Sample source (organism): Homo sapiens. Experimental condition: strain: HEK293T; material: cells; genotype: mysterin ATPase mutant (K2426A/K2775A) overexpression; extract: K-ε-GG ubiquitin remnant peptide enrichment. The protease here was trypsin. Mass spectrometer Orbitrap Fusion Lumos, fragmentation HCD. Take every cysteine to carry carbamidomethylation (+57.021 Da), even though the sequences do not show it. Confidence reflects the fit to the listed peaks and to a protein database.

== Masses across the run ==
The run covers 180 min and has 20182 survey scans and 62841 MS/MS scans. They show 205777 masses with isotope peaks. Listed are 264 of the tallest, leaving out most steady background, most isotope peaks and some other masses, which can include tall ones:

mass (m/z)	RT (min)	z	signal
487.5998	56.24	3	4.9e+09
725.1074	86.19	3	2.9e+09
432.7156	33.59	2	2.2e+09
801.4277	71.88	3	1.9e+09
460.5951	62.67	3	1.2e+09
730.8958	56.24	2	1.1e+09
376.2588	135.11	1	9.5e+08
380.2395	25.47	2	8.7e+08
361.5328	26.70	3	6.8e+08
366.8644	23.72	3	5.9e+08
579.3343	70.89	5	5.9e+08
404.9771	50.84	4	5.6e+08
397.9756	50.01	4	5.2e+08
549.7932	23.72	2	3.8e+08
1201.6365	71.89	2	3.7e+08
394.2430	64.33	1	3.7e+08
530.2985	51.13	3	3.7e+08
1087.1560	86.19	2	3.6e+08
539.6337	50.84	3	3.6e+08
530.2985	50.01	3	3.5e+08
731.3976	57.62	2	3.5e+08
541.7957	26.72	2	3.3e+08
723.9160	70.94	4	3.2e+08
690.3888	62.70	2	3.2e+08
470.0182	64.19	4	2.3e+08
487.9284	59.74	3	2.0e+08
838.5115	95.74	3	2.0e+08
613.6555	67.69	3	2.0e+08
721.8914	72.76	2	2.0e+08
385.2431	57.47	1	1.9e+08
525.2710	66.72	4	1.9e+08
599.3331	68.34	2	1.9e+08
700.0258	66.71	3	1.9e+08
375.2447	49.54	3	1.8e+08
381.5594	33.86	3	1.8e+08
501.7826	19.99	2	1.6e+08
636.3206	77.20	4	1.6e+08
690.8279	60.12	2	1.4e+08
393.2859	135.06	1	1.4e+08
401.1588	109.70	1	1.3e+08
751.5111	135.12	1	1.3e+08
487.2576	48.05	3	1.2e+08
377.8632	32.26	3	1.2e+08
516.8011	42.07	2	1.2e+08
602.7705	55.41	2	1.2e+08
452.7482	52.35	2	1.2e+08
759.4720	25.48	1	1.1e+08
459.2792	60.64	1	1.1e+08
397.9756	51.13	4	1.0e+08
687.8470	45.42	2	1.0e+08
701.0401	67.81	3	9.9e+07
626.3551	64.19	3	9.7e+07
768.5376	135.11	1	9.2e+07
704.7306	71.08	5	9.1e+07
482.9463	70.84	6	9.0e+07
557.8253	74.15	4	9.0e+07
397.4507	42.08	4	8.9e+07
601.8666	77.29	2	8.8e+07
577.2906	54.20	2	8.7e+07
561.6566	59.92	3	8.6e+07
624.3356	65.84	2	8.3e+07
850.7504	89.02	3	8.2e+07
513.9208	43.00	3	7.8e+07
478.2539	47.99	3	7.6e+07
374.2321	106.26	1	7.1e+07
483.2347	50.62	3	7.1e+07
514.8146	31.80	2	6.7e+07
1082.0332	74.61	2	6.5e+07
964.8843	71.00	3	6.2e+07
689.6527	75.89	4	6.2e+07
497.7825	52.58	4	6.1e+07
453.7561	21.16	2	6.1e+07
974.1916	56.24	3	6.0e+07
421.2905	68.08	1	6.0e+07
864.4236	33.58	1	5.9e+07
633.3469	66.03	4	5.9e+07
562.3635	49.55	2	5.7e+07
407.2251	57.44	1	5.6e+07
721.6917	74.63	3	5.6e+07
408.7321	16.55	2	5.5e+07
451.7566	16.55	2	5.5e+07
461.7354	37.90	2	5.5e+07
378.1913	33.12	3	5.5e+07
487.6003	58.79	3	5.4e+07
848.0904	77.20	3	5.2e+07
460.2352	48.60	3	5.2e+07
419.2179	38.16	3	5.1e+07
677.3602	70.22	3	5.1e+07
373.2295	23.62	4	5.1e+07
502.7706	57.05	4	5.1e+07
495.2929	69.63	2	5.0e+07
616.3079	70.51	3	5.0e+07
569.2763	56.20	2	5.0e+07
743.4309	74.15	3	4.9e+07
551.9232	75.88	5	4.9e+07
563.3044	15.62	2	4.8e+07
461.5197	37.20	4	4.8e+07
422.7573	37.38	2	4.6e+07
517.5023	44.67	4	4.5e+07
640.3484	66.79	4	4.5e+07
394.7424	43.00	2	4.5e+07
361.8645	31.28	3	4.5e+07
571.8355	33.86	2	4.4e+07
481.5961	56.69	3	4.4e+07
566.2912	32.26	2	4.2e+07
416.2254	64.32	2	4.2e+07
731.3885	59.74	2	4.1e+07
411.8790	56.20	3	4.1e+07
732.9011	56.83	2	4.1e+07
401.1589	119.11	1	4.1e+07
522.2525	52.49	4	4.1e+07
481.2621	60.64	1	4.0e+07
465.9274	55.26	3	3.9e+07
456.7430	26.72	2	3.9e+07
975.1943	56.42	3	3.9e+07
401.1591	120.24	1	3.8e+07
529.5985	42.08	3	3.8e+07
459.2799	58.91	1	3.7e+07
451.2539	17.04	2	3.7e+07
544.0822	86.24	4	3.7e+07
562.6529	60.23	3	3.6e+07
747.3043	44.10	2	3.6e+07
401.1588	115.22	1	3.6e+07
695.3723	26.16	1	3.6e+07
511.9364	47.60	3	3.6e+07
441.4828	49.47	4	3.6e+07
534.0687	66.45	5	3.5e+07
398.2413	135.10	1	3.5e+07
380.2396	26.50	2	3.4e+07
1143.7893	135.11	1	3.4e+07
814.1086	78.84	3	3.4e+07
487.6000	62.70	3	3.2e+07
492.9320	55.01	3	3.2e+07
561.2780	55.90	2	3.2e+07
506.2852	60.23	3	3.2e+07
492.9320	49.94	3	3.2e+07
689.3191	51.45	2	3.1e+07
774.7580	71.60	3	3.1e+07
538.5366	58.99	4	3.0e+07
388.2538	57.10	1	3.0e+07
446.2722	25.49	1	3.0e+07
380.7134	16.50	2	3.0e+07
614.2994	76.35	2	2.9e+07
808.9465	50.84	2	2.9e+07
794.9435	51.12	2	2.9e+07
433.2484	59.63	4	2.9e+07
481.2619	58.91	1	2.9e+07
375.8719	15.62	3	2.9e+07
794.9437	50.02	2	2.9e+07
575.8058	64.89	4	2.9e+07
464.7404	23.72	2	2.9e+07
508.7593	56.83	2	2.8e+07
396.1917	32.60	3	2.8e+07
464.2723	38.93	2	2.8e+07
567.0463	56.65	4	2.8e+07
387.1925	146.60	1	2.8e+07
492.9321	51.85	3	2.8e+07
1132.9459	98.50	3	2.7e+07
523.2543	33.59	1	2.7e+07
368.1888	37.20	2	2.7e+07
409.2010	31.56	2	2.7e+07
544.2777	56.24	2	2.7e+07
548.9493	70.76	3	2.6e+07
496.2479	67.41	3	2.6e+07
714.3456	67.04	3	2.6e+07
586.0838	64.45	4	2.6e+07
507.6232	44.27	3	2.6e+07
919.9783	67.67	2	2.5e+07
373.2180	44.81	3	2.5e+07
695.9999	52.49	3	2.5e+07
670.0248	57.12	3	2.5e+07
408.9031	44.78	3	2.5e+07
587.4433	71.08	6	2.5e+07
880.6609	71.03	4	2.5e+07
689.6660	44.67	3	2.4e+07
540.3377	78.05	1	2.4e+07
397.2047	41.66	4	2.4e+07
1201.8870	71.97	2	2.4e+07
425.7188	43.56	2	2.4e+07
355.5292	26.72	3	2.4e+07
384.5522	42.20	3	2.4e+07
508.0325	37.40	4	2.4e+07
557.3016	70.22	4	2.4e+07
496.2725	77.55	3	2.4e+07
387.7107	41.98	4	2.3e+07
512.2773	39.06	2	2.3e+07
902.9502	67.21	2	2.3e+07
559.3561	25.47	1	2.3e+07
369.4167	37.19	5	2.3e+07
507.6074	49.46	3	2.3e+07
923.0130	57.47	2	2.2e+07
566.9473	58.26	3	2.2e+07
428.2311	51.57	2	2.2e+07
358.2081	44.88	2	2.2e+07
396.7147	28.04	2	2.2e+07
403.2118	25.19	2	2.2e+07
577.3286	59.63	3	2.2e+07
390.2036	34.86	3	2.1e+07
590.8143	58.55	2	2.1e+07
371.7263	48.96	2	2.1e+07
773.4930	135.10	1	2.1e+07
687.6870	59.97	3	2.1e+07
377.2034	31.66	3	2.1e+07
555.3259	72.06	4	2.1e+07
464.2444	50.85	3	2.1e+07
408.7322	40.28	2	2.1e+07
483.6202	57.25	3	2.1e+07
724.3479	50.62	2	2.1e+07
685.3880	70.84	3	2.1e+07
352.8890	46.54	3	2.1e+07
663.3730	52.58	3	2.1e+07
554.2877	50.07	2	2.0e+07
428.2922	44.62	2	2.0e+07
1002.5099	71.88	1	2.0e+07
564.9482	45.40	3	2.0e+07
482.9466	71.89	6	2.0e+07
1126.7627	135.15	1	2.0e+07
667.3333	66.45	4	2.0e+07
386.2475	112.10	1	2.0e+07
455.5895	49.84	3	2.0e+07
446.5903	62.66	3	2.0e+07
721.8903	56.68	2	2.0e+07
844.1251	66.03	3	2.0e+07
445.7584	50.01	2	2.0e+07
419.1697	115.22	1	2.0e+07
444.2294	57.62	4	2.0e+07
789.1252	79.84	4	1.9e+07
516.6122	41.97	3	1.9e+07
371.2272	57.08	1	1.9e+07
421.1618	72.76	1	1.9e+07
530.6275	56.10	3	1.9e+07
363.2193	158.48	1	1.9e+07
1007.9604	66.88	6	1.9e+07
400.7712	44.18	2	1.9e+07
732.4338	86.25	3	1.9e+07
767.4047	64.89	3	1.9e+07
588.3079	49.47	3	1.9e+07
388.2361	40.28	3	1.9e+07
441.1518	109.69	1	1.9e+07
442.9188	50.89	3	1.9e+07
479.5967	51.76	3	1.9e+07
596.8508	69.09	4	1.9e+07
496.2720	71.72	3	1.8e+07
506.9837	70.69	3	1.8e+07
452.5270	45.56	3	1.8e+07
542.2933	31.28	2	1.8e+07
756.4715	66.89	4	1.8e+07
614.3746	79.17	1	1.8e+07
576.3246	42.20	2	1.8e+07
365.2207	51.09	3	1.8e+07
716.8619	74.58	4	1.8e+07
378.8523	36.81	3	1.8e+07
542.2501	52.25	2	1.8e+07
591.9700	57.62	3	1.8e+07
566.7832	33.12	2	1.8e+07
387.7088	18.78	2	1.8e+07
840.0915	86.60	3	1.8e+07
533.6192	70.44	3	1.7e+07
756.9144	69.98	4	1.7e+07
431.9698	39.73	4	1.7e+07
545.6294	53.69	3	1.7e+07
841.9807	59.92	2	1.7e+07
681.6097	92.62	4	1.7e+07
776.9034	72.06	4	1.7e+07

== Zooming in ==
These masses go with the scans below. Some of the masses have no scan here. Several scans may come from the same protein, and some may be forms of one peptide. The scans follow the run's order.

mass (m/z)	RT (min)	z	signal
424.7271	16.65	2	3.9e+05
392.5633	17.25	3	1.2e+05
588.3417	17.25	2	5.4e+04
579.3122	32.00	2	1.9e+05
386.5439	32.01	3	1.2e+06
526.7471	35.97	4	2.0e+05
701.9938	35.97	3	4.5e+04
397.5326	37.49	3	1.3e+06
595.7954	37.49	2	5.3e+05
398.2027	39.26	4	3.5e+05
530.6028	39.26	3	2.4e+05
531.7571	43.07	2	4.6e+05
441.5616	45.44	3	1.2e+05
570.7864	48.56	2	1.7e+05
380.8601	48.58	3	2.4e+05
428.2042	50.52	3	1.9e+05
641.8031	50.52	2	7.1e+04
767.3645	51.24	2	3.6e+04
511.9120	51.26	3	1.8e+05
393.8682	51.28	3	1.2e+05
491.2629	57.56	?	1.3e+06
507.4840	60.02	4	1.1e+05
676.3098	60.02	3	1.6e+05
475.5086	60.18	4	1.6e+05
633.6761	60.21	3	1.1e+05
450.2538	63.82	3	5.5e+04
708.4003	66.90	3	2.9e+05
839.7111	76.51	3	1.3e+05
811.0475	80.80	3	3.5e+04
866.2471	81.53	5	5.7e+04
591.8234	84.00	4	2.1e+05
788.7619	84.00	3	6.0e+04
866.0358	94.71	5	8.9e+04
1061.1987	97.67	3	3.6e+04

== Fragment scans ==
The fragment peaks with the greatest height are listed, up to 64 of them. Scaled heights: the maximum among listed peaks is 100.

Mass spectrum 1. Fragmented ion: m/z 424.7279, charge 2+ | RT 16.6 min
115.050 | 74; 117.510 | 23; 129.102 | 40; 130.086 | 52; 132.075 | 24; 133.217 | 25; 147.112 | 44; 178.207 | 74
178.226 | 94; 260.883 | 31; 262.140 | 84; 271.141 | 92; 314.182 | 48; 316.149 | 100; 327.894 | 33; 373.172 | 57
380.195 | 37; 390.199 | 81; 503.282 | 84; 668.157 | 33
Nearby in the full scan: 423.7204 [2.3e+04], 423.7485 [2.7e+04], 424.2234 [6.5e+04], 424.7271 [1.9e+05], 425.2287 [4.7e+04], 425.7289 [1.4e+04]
Call: no peptide assigned

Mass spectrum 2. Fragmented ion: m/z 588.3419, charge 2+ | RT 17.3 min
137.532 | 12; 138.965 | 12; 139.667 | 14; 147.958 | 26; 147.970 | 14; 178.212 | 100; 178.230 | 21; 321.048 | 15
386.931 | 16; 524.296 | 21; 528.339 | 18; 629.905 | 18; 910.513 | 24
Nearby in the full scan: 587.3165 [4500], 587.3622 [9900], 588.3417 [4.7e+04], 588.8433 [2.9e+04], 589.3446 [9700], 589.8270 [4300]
Call: KHSHVK[+114.0429]IGR
Chance of being right: 85%
Assigned peaks: [(524.30, "y_8++"), (910.51, "y_7")]

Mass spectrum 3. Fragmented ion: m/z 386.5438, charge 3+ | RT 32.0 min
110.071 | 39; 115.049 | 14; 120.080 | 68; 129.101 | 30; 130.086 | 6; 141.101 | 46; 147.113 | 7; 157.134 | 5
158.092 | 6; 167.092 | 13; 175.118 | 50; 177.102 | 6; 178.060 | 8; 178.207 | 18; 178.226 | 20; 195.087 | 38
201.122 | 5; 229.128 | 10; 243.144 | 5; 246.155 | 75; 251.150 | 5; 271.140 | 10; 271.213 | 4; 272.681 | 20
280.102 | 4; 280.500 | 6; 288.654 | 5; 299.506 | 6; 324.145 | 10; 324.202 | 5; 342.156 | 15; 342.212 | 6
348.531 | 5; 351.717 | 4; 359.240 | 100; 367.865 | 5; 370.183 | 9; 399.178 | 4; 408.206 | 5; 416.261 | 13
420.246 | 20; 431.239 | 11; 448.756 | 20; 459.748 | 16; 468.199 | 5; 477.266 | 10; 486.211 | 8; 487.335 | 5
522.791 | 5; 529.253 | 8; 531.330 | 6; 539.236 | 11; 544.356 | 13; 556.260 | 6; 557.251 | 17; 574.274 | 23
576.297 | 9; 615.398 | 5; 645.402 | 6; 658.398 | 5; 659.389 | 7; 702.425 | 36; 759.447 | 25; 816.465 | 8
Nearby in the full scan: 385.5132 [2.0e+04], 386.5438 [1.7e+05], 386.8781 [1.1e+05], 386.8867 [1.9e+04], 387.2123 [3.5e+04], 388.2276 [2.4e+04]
Call: FGHGSAK[+114.0429]LAR
Chance of being right: 99%
Assigned peaks: [(110.07, "Imm-H"), (120.08, "Imm-F"), (158.09, "y_1-NH3"), (167.09, "int. GH-CO"), (175.12, "y_1"), (177.10, "a_2"), (195.09, "int. GH"), (229.13, "y_2-NH3"), (246.16, "y_2"), (324.15, "b_3-H2O"), (342.16, "b_3"), (342.21, "y_3-NH3"), (359.24, "y_3"), (399.18, "b_4"), (468.20, "b_5-H2O"), (477.27, "y_8++"), (486.21, "b_5"), (529.25, "a_6"), (539.24, "b_6-H2O"), (557.25, "b_6"), (759.45, "y_6"), (816.47, "y_7")]

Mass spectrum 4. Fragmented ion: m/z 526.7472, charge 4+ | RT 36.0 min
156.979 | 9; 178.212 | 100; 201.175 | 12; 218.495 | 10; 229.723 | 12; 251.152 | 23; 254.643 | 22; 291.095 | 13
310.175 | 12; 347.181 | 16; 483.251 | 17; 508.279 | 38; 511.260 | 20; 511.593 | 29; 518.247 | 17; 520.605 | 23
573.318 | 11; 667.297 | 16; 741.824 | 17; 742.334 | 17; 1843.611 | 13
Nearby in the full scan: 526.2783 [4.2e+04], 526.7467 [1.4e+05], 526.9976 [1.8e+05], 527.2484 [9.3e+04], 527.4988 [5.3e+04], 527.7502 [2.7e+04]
Call: HLNK[+114.0429]M[+15.9949]QNHGYENPTYK
Chance of being right: 90%
Assigned peaks: [(251.15, "b_2"), (254.64, "y_4++"), (310.18, "y_2"), (347.18, "b_3-H2O"), (508.28, "y_4"), (667.30, "y_11-NH3++"), (741.82, "b_11++")]

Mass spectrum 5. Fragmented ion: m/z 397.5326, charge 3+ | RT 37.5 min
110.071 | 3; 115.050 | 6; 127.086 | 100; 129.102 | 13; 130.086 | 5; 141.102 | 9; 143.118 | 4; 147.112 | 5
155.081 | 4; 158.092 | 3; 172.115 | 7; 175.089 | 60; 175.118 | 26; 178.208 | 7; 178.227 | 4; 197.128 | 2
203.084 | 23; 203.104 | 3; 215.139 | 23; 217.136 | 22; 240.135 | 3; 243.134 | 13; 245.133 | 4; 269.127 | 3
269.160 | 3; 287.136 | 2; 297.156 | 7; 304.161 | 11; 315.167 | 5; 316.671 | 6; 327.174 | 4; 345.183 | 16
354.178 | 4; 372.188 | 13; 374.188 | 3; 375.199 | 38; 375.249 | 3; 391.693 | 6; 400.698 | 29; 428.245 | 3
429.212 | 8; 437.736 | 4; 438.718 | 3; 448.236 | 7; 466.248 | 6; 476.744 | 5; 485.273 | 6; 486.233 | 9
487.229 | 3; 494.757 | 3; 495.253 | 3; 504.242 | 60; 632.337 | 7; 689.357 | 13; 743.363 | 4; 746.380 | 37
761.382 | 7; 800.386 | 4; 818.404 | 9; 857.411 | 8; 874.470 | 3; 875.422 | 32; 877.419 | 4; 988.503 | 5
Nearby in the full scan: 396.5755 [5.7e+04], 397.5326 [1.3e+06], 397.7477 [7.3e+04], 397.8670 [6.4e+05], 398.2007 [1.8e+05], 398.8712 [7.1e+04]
Call: AMLEK[+114.0429]EAER
Chance of being right: 99%
Assigned peaks: [(158.09, "y_1-NH3"), (175.09, "a_2"), (175.12, "y_1"), (203.08, "b_2"), (215.14, "int. LE-CO"), (217.14, "int. ML-CO"), (243.13, "int. LE"), (245.13, "int. ML"), (287.14, "y_2-NH3"), (304.16, "y_2"), (354.18, "int. EK[+114.0429]-H2O"), (372.19, "int. EK[+114.0429]"), (375.20, "y_3"), (429.21, "y_6-H2O++"), (485.27, "int. LEK[+114.0429]"), (486.23, "y_4-H2O"), (494.76, "y_7++"), (504.24, "y_4"), (746.38, "y_5"), (857.41, "y_6-H2O"), (875.42, "y_6"), (988.50, "y_7")]

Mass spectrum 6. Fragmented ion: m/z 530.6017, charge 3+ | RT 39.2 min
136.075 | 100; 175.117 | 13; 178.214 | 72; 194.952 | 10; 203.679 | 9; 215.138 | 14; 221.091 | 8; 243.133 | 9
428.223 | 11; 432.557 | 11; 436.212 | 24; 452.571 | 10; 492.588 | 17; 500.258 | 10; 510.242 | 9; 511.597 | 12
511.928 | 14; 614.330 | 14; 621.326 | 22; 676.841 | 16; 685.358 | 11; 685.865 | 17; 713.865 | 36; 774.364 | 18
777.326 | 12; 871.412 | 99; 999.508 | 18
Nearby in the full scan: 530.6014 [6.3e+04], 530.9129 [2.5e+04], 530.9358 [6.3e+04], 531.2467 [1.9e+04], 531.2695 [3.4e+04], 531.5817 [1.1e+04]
Call: YGQK[+114.0429]KPCYIYR
Chance of being right: 98%
Assigned peaks: [(136.08, "Imm-Y"), (175.12, "y_1"), (221.09, "b_2"), (428.22, "int. GQK[+114.0429]"), (436.21, "y_6++"), (500.26, "y_7++"), (614.33, "y_4"), (621.33, "y_8++"), (676.84, "y_9-NH3++"), (685.36, "y_9++"), (685.87, "y_9++ M+1"), (713.87, "y_10++"), (774.36, "y_5"), (871.41, "y_6"), (999.51, "y_7")]

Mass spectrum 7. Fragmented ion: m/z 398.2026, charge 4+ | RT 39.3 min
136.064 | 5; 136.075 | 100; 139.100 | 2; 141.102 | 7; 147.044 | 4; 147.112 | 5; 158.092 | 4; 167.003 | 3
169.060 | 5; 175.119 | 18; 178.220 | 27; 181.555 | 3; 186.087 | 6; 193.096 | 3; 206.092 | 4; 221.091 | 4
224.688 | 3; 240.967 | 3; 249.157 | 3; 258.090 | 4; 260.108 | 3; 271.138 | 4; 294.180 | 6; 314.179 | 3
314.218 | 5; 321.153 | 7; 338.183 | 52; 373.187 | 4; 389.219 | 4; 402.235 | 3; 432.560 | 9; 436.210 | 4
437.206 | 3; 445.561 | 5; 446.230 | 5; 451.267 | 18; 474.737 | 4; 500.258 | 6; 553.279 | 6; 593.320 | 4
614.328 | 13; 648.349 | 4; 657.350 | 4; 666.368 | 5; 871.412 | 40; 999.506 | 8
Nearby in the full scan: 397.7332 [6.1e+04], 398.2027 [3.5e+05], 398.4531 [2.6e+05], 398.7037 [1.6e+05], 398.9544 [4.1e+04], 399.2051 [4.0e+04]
Same neutral mass as scan 6, at another charge and at about the same time. The peaks in common include scan 6's b_2, y_1, y_4, y_6, y_6++, y_7 and y_7++.
Call: YGQK[+114.0429]KPCYIYR
Chance of being right: 95%
Assigned peaks: [(136.08, "Imm-Y"), (158.09, "y_1-NH3"), (175.12, "y_1"), (186.09, "int. GQ"), (193.10, "a_2"), (221.09, "b_2"), (258.09, "int. PC"), (321.15, "a_3"), (338.18, "y_2"), (436.21, "y_6++"), (451.27, "y_3"), (500.26, "y_7++"), (614.33, "y_4"), (871.41, "y_6"), (999.51, "y_7")]

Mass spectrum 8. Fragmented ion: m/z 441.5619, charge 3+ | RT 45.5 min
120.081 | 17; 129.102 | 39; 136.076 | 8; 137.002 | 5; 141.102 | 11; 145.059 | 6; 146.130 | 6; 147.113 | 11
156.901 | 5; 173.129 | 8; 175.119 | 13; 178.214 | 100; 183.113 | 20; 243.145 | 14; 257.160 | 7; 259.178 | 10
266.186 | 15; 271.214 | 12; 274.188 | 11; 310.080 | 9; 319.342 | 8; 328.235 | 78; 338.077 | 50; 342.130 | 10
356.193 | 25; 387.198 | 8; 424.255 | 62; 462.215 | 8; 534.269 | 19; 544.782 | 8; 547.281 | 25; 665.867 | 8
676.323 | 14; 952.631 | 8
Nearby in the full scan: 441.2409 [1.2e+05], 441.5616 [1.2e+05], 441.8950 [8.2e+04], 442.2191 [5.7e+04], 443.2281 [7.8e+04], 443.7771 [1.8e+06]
Call: K[+114.0429]GSFLEGSEVR
Chance of being right: 99%
Assigned peaks: [(120.08, "Imm-F"), (175.12, "y_1"), (257.16, "y_2-NH3"), (274.19, "y_2"), (387.20, "b_3"), (534.27, "b_4"), (547.28, "y_5"), (676.32, "y_6")]

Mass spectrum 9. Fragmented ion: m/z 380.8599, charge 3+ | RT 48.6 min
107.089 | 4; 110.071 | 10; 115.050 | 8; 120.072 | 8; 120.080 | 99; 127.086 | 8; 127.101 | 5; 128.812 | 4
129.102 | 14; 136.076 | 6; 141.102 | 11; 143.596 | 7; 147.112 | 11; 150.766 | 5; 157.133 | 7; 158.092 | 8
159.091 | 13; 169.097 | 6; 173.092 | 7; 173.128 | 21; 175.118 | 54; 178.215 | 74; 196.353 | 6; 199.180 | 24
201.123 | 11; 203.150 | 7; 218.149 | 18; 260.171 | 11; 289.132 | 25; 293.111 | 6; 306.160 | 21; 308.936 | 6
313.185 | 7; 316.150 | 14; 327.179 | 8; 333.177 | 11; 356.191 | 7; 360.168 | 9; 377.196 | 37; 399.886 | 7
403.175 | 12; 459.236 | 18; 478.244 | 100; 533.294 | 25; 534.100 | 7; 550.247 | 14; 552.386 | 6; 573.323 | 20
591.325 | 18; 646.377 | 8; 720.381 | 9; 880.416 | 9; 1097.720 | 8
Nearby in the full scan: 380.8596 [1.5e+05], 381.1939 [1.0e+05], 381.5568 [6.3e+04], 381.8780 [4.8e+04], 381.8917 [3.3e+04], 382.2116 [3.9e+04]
Call: K[+114.0429]CFLTAMR
Chance of being right: 99%
Assigned peaks: [(120.08, "Imm-F"), (158.09, "y_1-NH3"), (173.09, "int. TA"), (175.12, "y_1"), (289.13, "y_2-NH3"), (306.16, "y_2"), (360.17, "y_3-NH3"), (377.20, "y_3"), (403.18, "b_2"), (478.24, "y_4"), (550.25, "b_3"), (573.32, "y_5-H2O"), (591.33, "y_5"), (720.38, "y_6-H2O"), (880.42, "y_7-H2O")]

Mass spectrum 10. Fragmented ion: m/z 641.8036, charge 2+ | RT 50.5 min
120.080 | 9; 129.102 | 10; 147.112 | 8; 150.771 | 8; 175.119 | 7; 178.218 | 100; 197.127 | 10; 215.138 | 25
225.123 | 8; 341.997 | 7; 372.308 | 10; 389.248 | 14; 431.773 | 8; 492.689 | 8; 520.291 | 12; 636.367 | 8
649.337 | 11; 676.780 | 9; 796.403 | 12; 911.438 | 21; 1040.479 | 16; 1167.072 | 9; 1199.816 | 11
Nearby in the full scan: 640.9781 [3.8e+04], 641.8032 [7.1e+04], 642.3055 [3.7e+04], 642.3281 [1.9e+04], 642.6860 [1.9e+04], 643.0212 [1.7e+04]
Call: ELEDFEMK[+114.0429]K
Chance of being right: 99%
Assigned peaks: [(120.08, "Imm-F"), (129.10, "y_1-H2O"), (147.11, "y_1"), (215.14, "a_2"), (225.12, "b_2-H2O"), (389.25, "y_2"), (520.29, "y_3"), (649.34, "y_4"), (796.40, "y_5"), (911.44, "y_6"), (1040.48, "y_7")]

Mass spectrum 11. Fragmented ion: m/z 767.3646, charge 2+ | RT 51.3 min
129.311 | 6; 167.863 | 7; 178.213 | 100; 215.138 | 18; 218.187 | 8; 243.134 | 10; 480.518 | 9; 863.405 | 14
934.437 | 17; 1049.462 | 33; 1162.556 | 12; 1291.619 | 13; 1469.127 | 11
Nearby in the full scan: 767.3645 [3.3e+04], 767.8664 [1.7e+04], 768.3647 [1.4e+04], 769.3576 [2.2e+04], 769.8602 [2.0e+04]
Call: LEELDADK[+114.0429]AEMR
Chance of being right: 90%
Assigned peaks: [(215.14, "a_2"), (243.13, "b_2"), (863.41, "y_6"), (934.44, "y_7"), (1049.46, "y_8"), (1162.56, "y_9"), (1291.62, "y_10")]

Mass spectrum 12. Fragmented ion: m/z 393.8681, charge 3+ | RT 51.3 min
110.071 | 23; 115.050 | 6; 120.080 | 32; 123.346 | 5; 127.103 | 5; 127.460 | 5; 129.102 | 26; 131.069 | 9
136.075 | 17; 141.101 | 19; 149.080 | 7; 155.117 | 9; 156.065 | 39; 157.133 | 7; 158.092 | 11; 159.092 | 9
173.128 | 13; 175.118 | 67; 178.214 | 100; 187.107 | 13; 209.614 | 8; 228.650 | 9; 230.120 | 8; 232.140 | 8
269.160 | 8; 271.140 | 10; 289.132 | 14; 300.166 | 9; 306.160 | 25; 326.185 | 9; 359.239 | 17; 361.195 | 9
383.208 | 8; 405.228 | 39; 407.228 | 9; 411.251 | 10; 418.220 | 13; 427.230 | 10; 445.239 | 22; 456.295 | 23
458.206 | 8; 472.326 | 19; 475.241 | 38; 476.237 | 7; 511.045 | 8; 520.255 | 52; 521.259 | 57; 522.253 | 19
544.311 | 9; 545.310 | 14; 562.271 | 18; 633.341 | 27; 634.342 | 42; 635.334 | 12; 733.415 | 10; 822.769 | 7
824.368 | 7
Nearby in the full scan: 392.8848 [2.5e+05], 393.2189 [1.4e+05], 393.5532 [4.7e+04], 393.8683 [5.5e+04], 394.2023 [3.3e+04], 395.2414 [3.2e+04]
Call: LK[+114.0429]DFSGGWR
Chance of being right: 99%
Assigned peaks: [(120.08, "Imm-F"), (158.09, "y_1-NH3"), (159.09, "Imm-W"), (175.12, "y_1"), (209.61, "y_3++"), (361.20, "y_2"), (418.22, "y_3"), (475.24, "y_4"), (562.27, "y_5"), (824.37, "y_7")]

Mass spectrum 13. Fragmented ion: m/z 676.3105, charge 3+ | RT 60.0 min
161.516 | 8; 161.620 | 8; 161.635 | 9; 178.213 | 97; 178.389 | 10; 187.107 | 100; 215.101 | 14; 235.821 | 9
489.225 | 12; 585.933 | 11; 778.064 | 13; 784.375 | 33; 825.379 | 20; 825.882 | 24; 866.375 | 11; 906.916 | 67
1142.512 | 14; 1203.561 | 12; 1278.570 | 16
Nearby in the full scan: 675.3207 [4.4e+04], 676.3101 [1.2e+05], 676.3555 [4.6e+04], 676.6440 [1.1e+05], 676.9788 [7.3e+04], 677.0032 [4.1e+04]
Call: DVYK[+114.0429]EHFQDDVFNEK
Chance of being right: 90%
Assigned peaks: [(187.11, "a_2"), (215.10, "b_2"), (825.38, "y_12++"), (825.88, "y_12++ M+1"), (906.92, "y_13++"), (1278.57, "y_10")]

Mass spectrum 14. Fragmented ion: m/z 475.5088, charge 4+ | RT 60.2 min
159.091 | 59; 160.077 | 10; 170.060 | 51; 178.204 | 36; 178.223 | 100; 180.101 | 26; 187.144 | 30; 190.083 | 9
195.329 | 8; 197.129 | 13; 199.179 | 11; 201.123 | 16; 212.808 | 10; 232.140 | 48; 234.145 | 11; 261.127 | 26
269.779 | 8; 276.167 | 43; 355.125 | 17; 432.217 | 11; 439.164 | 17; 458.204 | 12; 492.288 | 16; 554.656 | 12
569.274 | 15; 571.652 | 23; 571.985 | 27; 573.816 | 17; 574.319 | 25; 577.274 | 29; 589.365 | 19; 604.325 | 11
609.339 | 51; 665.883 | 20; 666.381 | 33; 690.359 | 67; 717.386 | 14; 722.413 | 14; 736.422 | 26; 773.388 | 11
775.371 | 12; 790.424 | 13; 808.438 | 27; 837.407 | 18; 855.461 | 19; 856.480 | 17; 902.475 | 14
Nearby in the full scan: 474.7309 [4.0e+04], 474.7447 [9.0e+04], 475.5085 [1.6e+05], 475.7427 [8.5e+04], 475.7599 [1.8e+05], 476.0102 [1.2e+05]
Call: WPGDILAYKEHLK[+114.0429]SK
Chance of being right: 95%
Assigned peaks: [(159.09, "Imm-W"), (197.13, "y_4+++"), (234.15, "y_2"), (492.29, "y_7++"), (569.27, "b_5"), (571.65, "y_14+++"), (571.99, "y_14+++ M+1"), (573.82, "y_8++"), (589.37, "y_4"), (609.34, "y_9++"), (665.88, "y_10++"), (722.41, "y_11++"), (808.44, "y_13++"), (855.46, "y_6")]

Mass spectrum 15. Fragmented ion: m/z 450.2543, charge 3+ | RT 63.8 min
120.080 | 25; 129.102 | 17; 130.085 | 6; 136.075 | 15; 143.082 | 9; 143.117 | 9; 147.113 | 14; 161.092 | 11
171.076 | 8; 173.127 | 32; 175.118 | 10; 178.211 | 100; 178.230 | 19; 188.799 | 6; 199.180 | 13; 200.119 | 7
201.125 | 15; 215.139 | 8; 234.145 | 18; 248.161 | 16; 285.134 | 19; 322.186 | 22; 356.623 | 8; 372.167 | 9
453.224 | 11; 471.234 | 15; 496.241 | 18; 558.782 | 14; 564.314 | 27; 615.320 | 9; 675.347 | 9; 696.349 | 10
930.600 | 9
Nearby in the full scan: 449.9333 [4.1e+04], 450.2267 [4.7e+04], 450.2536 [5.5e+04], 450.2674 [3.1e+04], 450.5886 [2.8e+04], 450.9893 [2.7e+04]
Call: TVK[+114.0429]PLSLFDSK
Chance of being right: 99%
Assigned peaks: [(120.08, "Imm-F"), (129.10, "y_1-H2O"), (130.09, "y_1-NH3"), (147.11, "y_1"), (173.13, "a_2"), (201.13, "b_2"), (234.15, "y_2"), (496.24, "y_4")]

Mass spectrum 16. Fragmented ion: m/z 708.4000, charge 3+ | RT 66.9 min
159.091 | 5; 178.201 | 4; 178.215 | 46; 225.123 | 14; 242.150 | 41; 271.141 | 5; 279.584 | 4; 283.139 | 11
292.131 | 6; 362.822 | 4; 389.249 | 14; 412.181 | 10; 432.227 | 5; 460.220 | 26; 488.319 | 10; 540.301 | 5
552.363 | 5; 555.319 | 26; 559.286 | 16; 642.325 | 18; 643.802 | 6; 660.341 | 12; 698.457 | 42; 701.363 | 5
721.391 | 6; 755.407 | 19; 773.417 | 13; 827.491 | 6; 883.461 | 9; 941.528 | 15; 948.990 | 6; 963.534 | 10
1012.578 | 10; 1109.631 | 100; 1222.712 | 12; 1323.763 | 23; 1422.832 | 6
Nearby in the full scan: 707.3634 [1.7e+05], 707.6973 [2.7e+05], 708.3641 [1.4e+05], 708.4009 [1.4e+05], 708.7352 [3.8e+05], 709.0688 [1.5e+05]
Call: LQPAYQVTLPGQEPIVK[+114.0429]K
Chance of being right: 99%
Assigned peaks: [(225.12, "b_2-NH3"), (242.15, "b_2"), (283.14, "int. PGQ"), (292.13, "int. YQ"), (389.25, "y_2"), (412.18, "int. PGQE"), (460.22, "int. QPAY"), (488.32, "y_3"), (555.32, "y_9++"), (559.29, "int. PAYQV"), (698.46, "y_5"), (701.36, "b_6"), (827.49, "y_6"), (883.46, "b_8-H2O"), (941.53, "y_16++"), (1012.58, "y_8"), (1109.63, "y_9"), (1222.71, "y_10"), (1323.76, "y_11"), (1422.83, "y_12")]

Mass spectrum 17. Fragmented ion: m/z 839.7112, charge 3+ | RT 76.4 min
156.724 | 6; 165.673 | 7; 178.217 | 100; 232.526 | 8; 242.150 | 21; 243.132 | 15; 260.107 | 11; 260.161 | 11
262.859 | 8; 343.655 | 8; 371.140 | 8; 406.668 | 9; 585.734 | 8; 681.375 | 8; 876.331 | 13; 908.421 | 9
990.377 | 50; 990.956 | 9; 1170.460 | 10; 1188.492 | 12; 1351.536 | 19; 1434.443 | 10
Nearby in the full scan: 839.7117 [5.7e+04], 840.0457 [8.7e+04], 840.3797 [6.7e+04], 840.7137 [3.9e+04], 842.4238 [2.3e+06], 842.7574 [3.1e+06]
Call: M[+15.9949]QNHGYENPTYK[+114.0429]YLEQMQI
Chance of being right: 90%
Assigned peaks: [(242.15, "y_2-H2O"), (243.13, "y_2-NH3"), (260.16, "y_2"), (585.73, "b_10-H2O++"), (876.33, "b_7"), (990.38, "b_8"), (1170.46, "b_10-H2O"), (1188.49, "b_10"), (1351.54, "b_11")]

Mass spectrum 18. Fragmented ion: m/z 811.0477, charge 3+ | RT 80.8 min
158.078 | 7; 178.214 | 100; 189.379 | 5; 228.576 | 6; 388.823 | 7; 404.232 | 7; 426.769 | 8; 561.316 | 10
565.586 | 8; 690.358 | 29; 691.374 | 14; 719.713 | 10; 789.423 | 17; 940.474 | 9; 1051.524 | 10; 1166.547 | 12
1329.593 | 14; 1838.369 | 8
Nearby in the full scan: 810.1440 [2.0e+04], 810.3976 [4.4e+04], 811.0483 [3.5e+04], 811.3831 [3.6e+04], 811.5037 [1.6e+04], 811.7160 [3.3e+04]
Call: AEKECK[+114.0429]IEYDDFVECLLR
Chance of being right: 45%
Close rivals: AEK[+114.0429]ECKIEYDDFVECLLR (prob. 40%)
Assigned peaks for the first candidate: [(561.32, "y_4"), (690.36, "y_5"), (789.42, "y_6"), (1051.52, "y_8"), (1166.55, "y_9"), (1329.59, "y_10")]

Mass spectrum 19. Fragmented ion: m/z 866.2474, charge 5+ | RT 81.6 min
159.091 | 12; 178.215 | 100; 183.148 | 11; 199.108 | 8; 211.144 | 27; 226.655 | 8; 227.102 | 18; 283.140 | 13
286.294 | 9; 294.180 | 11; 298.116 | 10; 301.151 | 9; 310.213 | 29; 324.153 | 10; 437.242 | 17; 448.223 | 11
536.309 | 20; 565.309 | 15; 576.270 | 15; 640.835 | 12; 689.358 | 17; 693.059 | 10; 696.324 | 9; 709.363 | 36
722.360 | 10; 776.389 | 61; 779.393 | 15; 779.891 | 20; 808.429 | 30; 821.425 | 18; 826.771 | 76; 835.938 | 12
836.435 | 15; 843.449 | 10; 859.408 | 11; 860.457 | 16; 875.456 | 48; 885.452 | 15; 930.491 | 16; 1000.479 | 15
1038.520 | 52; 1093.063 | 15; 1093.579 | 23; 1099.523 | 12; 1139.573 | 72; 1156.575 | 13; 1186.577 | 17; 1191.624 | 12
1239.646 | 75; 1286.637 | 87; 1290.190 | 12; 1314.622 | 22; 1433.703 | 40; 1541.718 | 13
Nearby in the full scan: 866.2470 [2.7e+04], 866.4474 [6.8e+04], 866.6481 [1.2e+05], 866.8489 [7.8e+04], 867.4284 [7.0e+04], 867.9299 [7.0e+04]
Call: EKEELIEEWQPEPLVPPVPK[+114.0429]DHPALNYNIVSGPPSHK
Chance of being right: 60%
Assigned peaks: [(159.09, "Imm-W"), (294.18, "int. VPP"), (310.21, "int. PLV"), (324.15, "int. PEP"), (437.24, "int. PEPL"), (536.31, "int. PEPLV"), (565.31, "y_5"), (709.36, "y_7"), (808.43, "y_8"), (826.77, "y_22+++"), (1000.48, "b_8"), (1093.06, "y_19++"), (1239.65, "y_22++"), (1314.62, "b_10")]

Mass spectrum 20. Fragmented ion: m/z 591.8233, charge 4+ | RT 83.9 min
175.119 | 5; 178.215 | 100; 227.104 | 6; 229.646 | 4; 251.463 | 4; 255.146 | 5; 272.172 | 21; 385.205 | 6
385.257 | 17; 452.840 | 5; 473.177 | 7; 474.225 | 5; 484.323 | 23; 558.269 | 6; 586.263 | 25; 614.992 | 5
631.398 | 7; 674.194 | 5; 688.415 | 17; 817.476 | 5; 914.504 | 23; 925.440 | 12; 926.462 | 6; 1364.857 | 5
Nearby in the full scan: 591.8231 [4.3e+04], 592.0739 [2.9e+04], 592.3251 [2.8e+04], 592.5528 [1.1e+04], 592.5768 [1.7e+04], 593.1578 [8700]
Call: YDGHLPIEIK[+114.0429]AVPEGFVIPR
Chance of being right: 99%
Assigned peaks: [(175.12, "y_1"), (227.10, "int. PE"), (255.15, "y_2-NH3"), (272.17, "y_2"), (385.26, "y_3"), (473.18, "b_4"), (484.32, "y_4"), (558.27, "a_5"), (586.26, "b_5"), (631.40, "y_5"), (688.42, "y_6"), (914.50, "y_8"), (925.44, "b_8")]

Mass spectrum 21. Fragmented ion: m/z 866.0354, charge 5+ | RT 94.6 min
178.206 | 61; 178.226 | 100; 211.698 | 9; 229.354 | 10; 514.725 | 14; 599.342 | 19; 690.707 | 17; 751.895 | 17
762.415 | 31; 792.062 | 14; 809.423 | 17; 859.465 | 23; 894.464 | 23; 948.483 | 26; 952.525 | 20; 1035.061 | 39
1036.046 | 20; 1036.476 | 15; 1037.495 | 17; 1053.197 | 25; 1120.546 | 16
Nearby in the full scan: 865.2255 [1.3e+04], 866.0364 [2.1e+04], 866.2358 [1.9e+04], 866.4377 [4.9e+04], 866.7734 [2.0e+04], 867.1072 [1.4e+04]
Call: VK[+114.0429]DPTEEATPTPFGKDQDWPALAVDLAHHLQVSEDVVR picked at isotope +1
Chance of being right: 40%
Close rivals: VKDPTEEATPTPFGK[+114.0429]DQDWPALAVDLAHHLQVSEDVVR picked at isotope +1 (prob. 20%)
Assigned peaks for the first candidate: [(751.90, "y_13++"), (809.42, "y_14++"), (894.46, "y_16++"), (1035.06, "y_19++")]

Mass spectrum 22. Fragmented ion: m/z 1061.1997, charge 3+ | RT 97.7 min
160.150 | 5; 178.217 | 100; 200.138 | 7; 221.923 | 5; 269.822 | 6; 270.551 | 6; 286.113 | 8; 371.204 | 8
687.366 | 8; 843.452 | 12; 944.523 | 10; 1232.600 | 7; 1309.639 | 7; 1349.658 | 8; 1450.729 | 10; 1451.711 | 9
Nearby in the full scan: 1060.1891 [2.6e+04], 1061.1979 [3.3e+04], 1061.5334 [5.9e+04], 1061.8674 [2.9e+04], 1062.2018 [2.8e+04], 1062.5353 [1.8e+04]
Call: GNNIVTYEWAK[+114.0429]DLLTNYQTGVLENSPK
Chance of being right: 60%
Assigned peaks: [(286.11, "b_3"), (687.37, "y_6"), (843.45, "y_8"), (944.52, "y_9"), (1349.66, "y_12"), (1450.73, "y_13")]

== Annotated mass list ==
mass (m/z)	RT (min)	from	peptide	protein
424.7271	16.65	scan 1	not assigned	-
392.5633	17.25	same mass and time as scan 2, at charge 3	KHSHVK[+114.0429]IGR	ABCF2
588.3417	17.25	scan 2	KHSHVK[+114.0429]IGR	ABCF2
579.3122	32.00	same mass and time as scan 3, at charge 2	FGHGSAK[+114.0429]LAR	ABCF2
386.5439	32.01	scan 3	FGHGSAK[+114.0429]LAR	ABCF2
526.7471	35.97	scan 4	HLNK[+114.0429]M[+15.9949]QNHGYENPTYK	APLP2
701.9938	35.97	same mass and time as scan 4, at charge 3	HLNK[+114.0429]M[+15.9949]QNHGYENPTYK	APLP2
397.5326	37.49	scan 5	AMLEK[+114.0429]EAER	ABCF2
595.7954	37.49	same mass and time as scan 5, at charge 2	AMLEK[+114.0429]EAER	ABCF2
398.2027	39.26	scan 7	YGQK[+114.0429]KPCYIYR	RAD54L2
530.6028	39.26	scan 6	YGQK[+114.0429]KPCYIYR	RAD54L2
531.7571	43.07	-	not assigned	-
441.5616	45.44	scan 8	K[+114.0429]GSFLEGSEVR	EIF2D
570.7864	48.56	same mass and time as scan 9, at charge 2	K[+114.0429]CFLTAMR	RNF138
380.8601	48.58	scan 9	K[+114.0429]CFLTAMR	RNF138
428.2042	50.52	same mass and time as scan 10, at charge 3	ELEDFEMK[+114.0429]K	ABCF2
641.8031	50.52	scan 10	ELEDFEMK[+114.0429]K	ABCF2
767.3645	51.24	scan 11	LEELDADK[+114.0429]AEMR	ABCF2
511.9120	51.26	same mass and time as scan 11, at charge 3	LEELDADK[+114.0429]AEMR	ABCF2
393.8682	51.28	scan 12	LK[+114.0429]DFSGGWR	ABCF2
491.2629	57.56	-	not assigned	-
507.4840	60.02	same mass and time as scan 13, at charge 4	DVYK[+114.0429]EHFQDDVFNEK	NAMPT
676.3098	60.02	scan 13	DVYK[+114.0429]EHFQDDVFNEK	NAMPT
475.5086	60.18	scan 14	WPGDILAYKEHLK[+114.0429]SK	ABCF2
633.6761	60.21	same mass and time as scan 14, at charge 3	WPGDILAYKEHLK[+114.0429]SK	ABCF2
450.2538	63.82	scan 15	TVK[+114.0429]PLSLFDSK	RAB3GAP2
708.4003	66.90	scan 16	LQPAYQVTLPGQEPIVK[+114.0429]K	EIF2D
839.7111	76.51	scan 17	M[+15.9949]QNHGYENPTYK[+114.0429]YLEQMQI	APLP2
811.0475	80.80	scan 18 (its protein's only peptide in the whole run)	AEKECK[+114.0429]IEYDDFVECLLR (site uncertain)	NDUFS5 (rests on one peptide)
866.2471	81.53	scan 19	EKEELIEEWQPEPLVPPVPK[+114.0429]DHPALNYNIVSGPPSHK (uncertain)	SPTLC1, if the peptide is right
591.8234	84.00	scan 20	YDGHLPIEIK[+114.0429]AVPEGFVIPR	NAMPT
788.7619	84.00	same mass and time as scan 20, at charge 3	YDGHLPIEIK[+114.0429]AVPEGFVIPR	NAMPT
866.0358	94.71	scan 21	VK[+114.0429]DPTEEATPTPFGKDQDWPALAVDLAHHLQVSEDVVR picked at isotope +1 (only a guess)	RAB3GAP2, if the peptide is right
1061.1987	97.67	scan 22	GNNIVTYEWAK[+114.0429]DLLTNYQTGVLENSPK (uncertain)	RAD54L2, if the peptide is right

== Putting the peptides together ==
- Scans 2, 3, 5, 10, 11, 12 and 14: 7 peptides of ATP-binding cassette sub-family F member 2 (ABCF2, Q9UG63). These scans cover residues 59-67, 170-178, 196-207, 226-234, 345-354, 456-464 and 594-608 of its 623 residues.
- Scans 4 and 17: 2 peptides of Amyloid beta precursor like protein 2 (APLP2, Q06481). These scans cover residues 741-763 of its 763 residues.
- Scans 8 and 16: 2 peptides of Eukaryotic translation initiation factor 2D (EIF2D, P41214). These scans cover residues 402-412 and 468-485 of its 584 residues.
- Scans 13 and 20: 2 peptides of Nicotinamide phosphoribosyltransferase (NAMPT, P43490). These scans cover residues 85-99 and 108-127 of its 491 residues.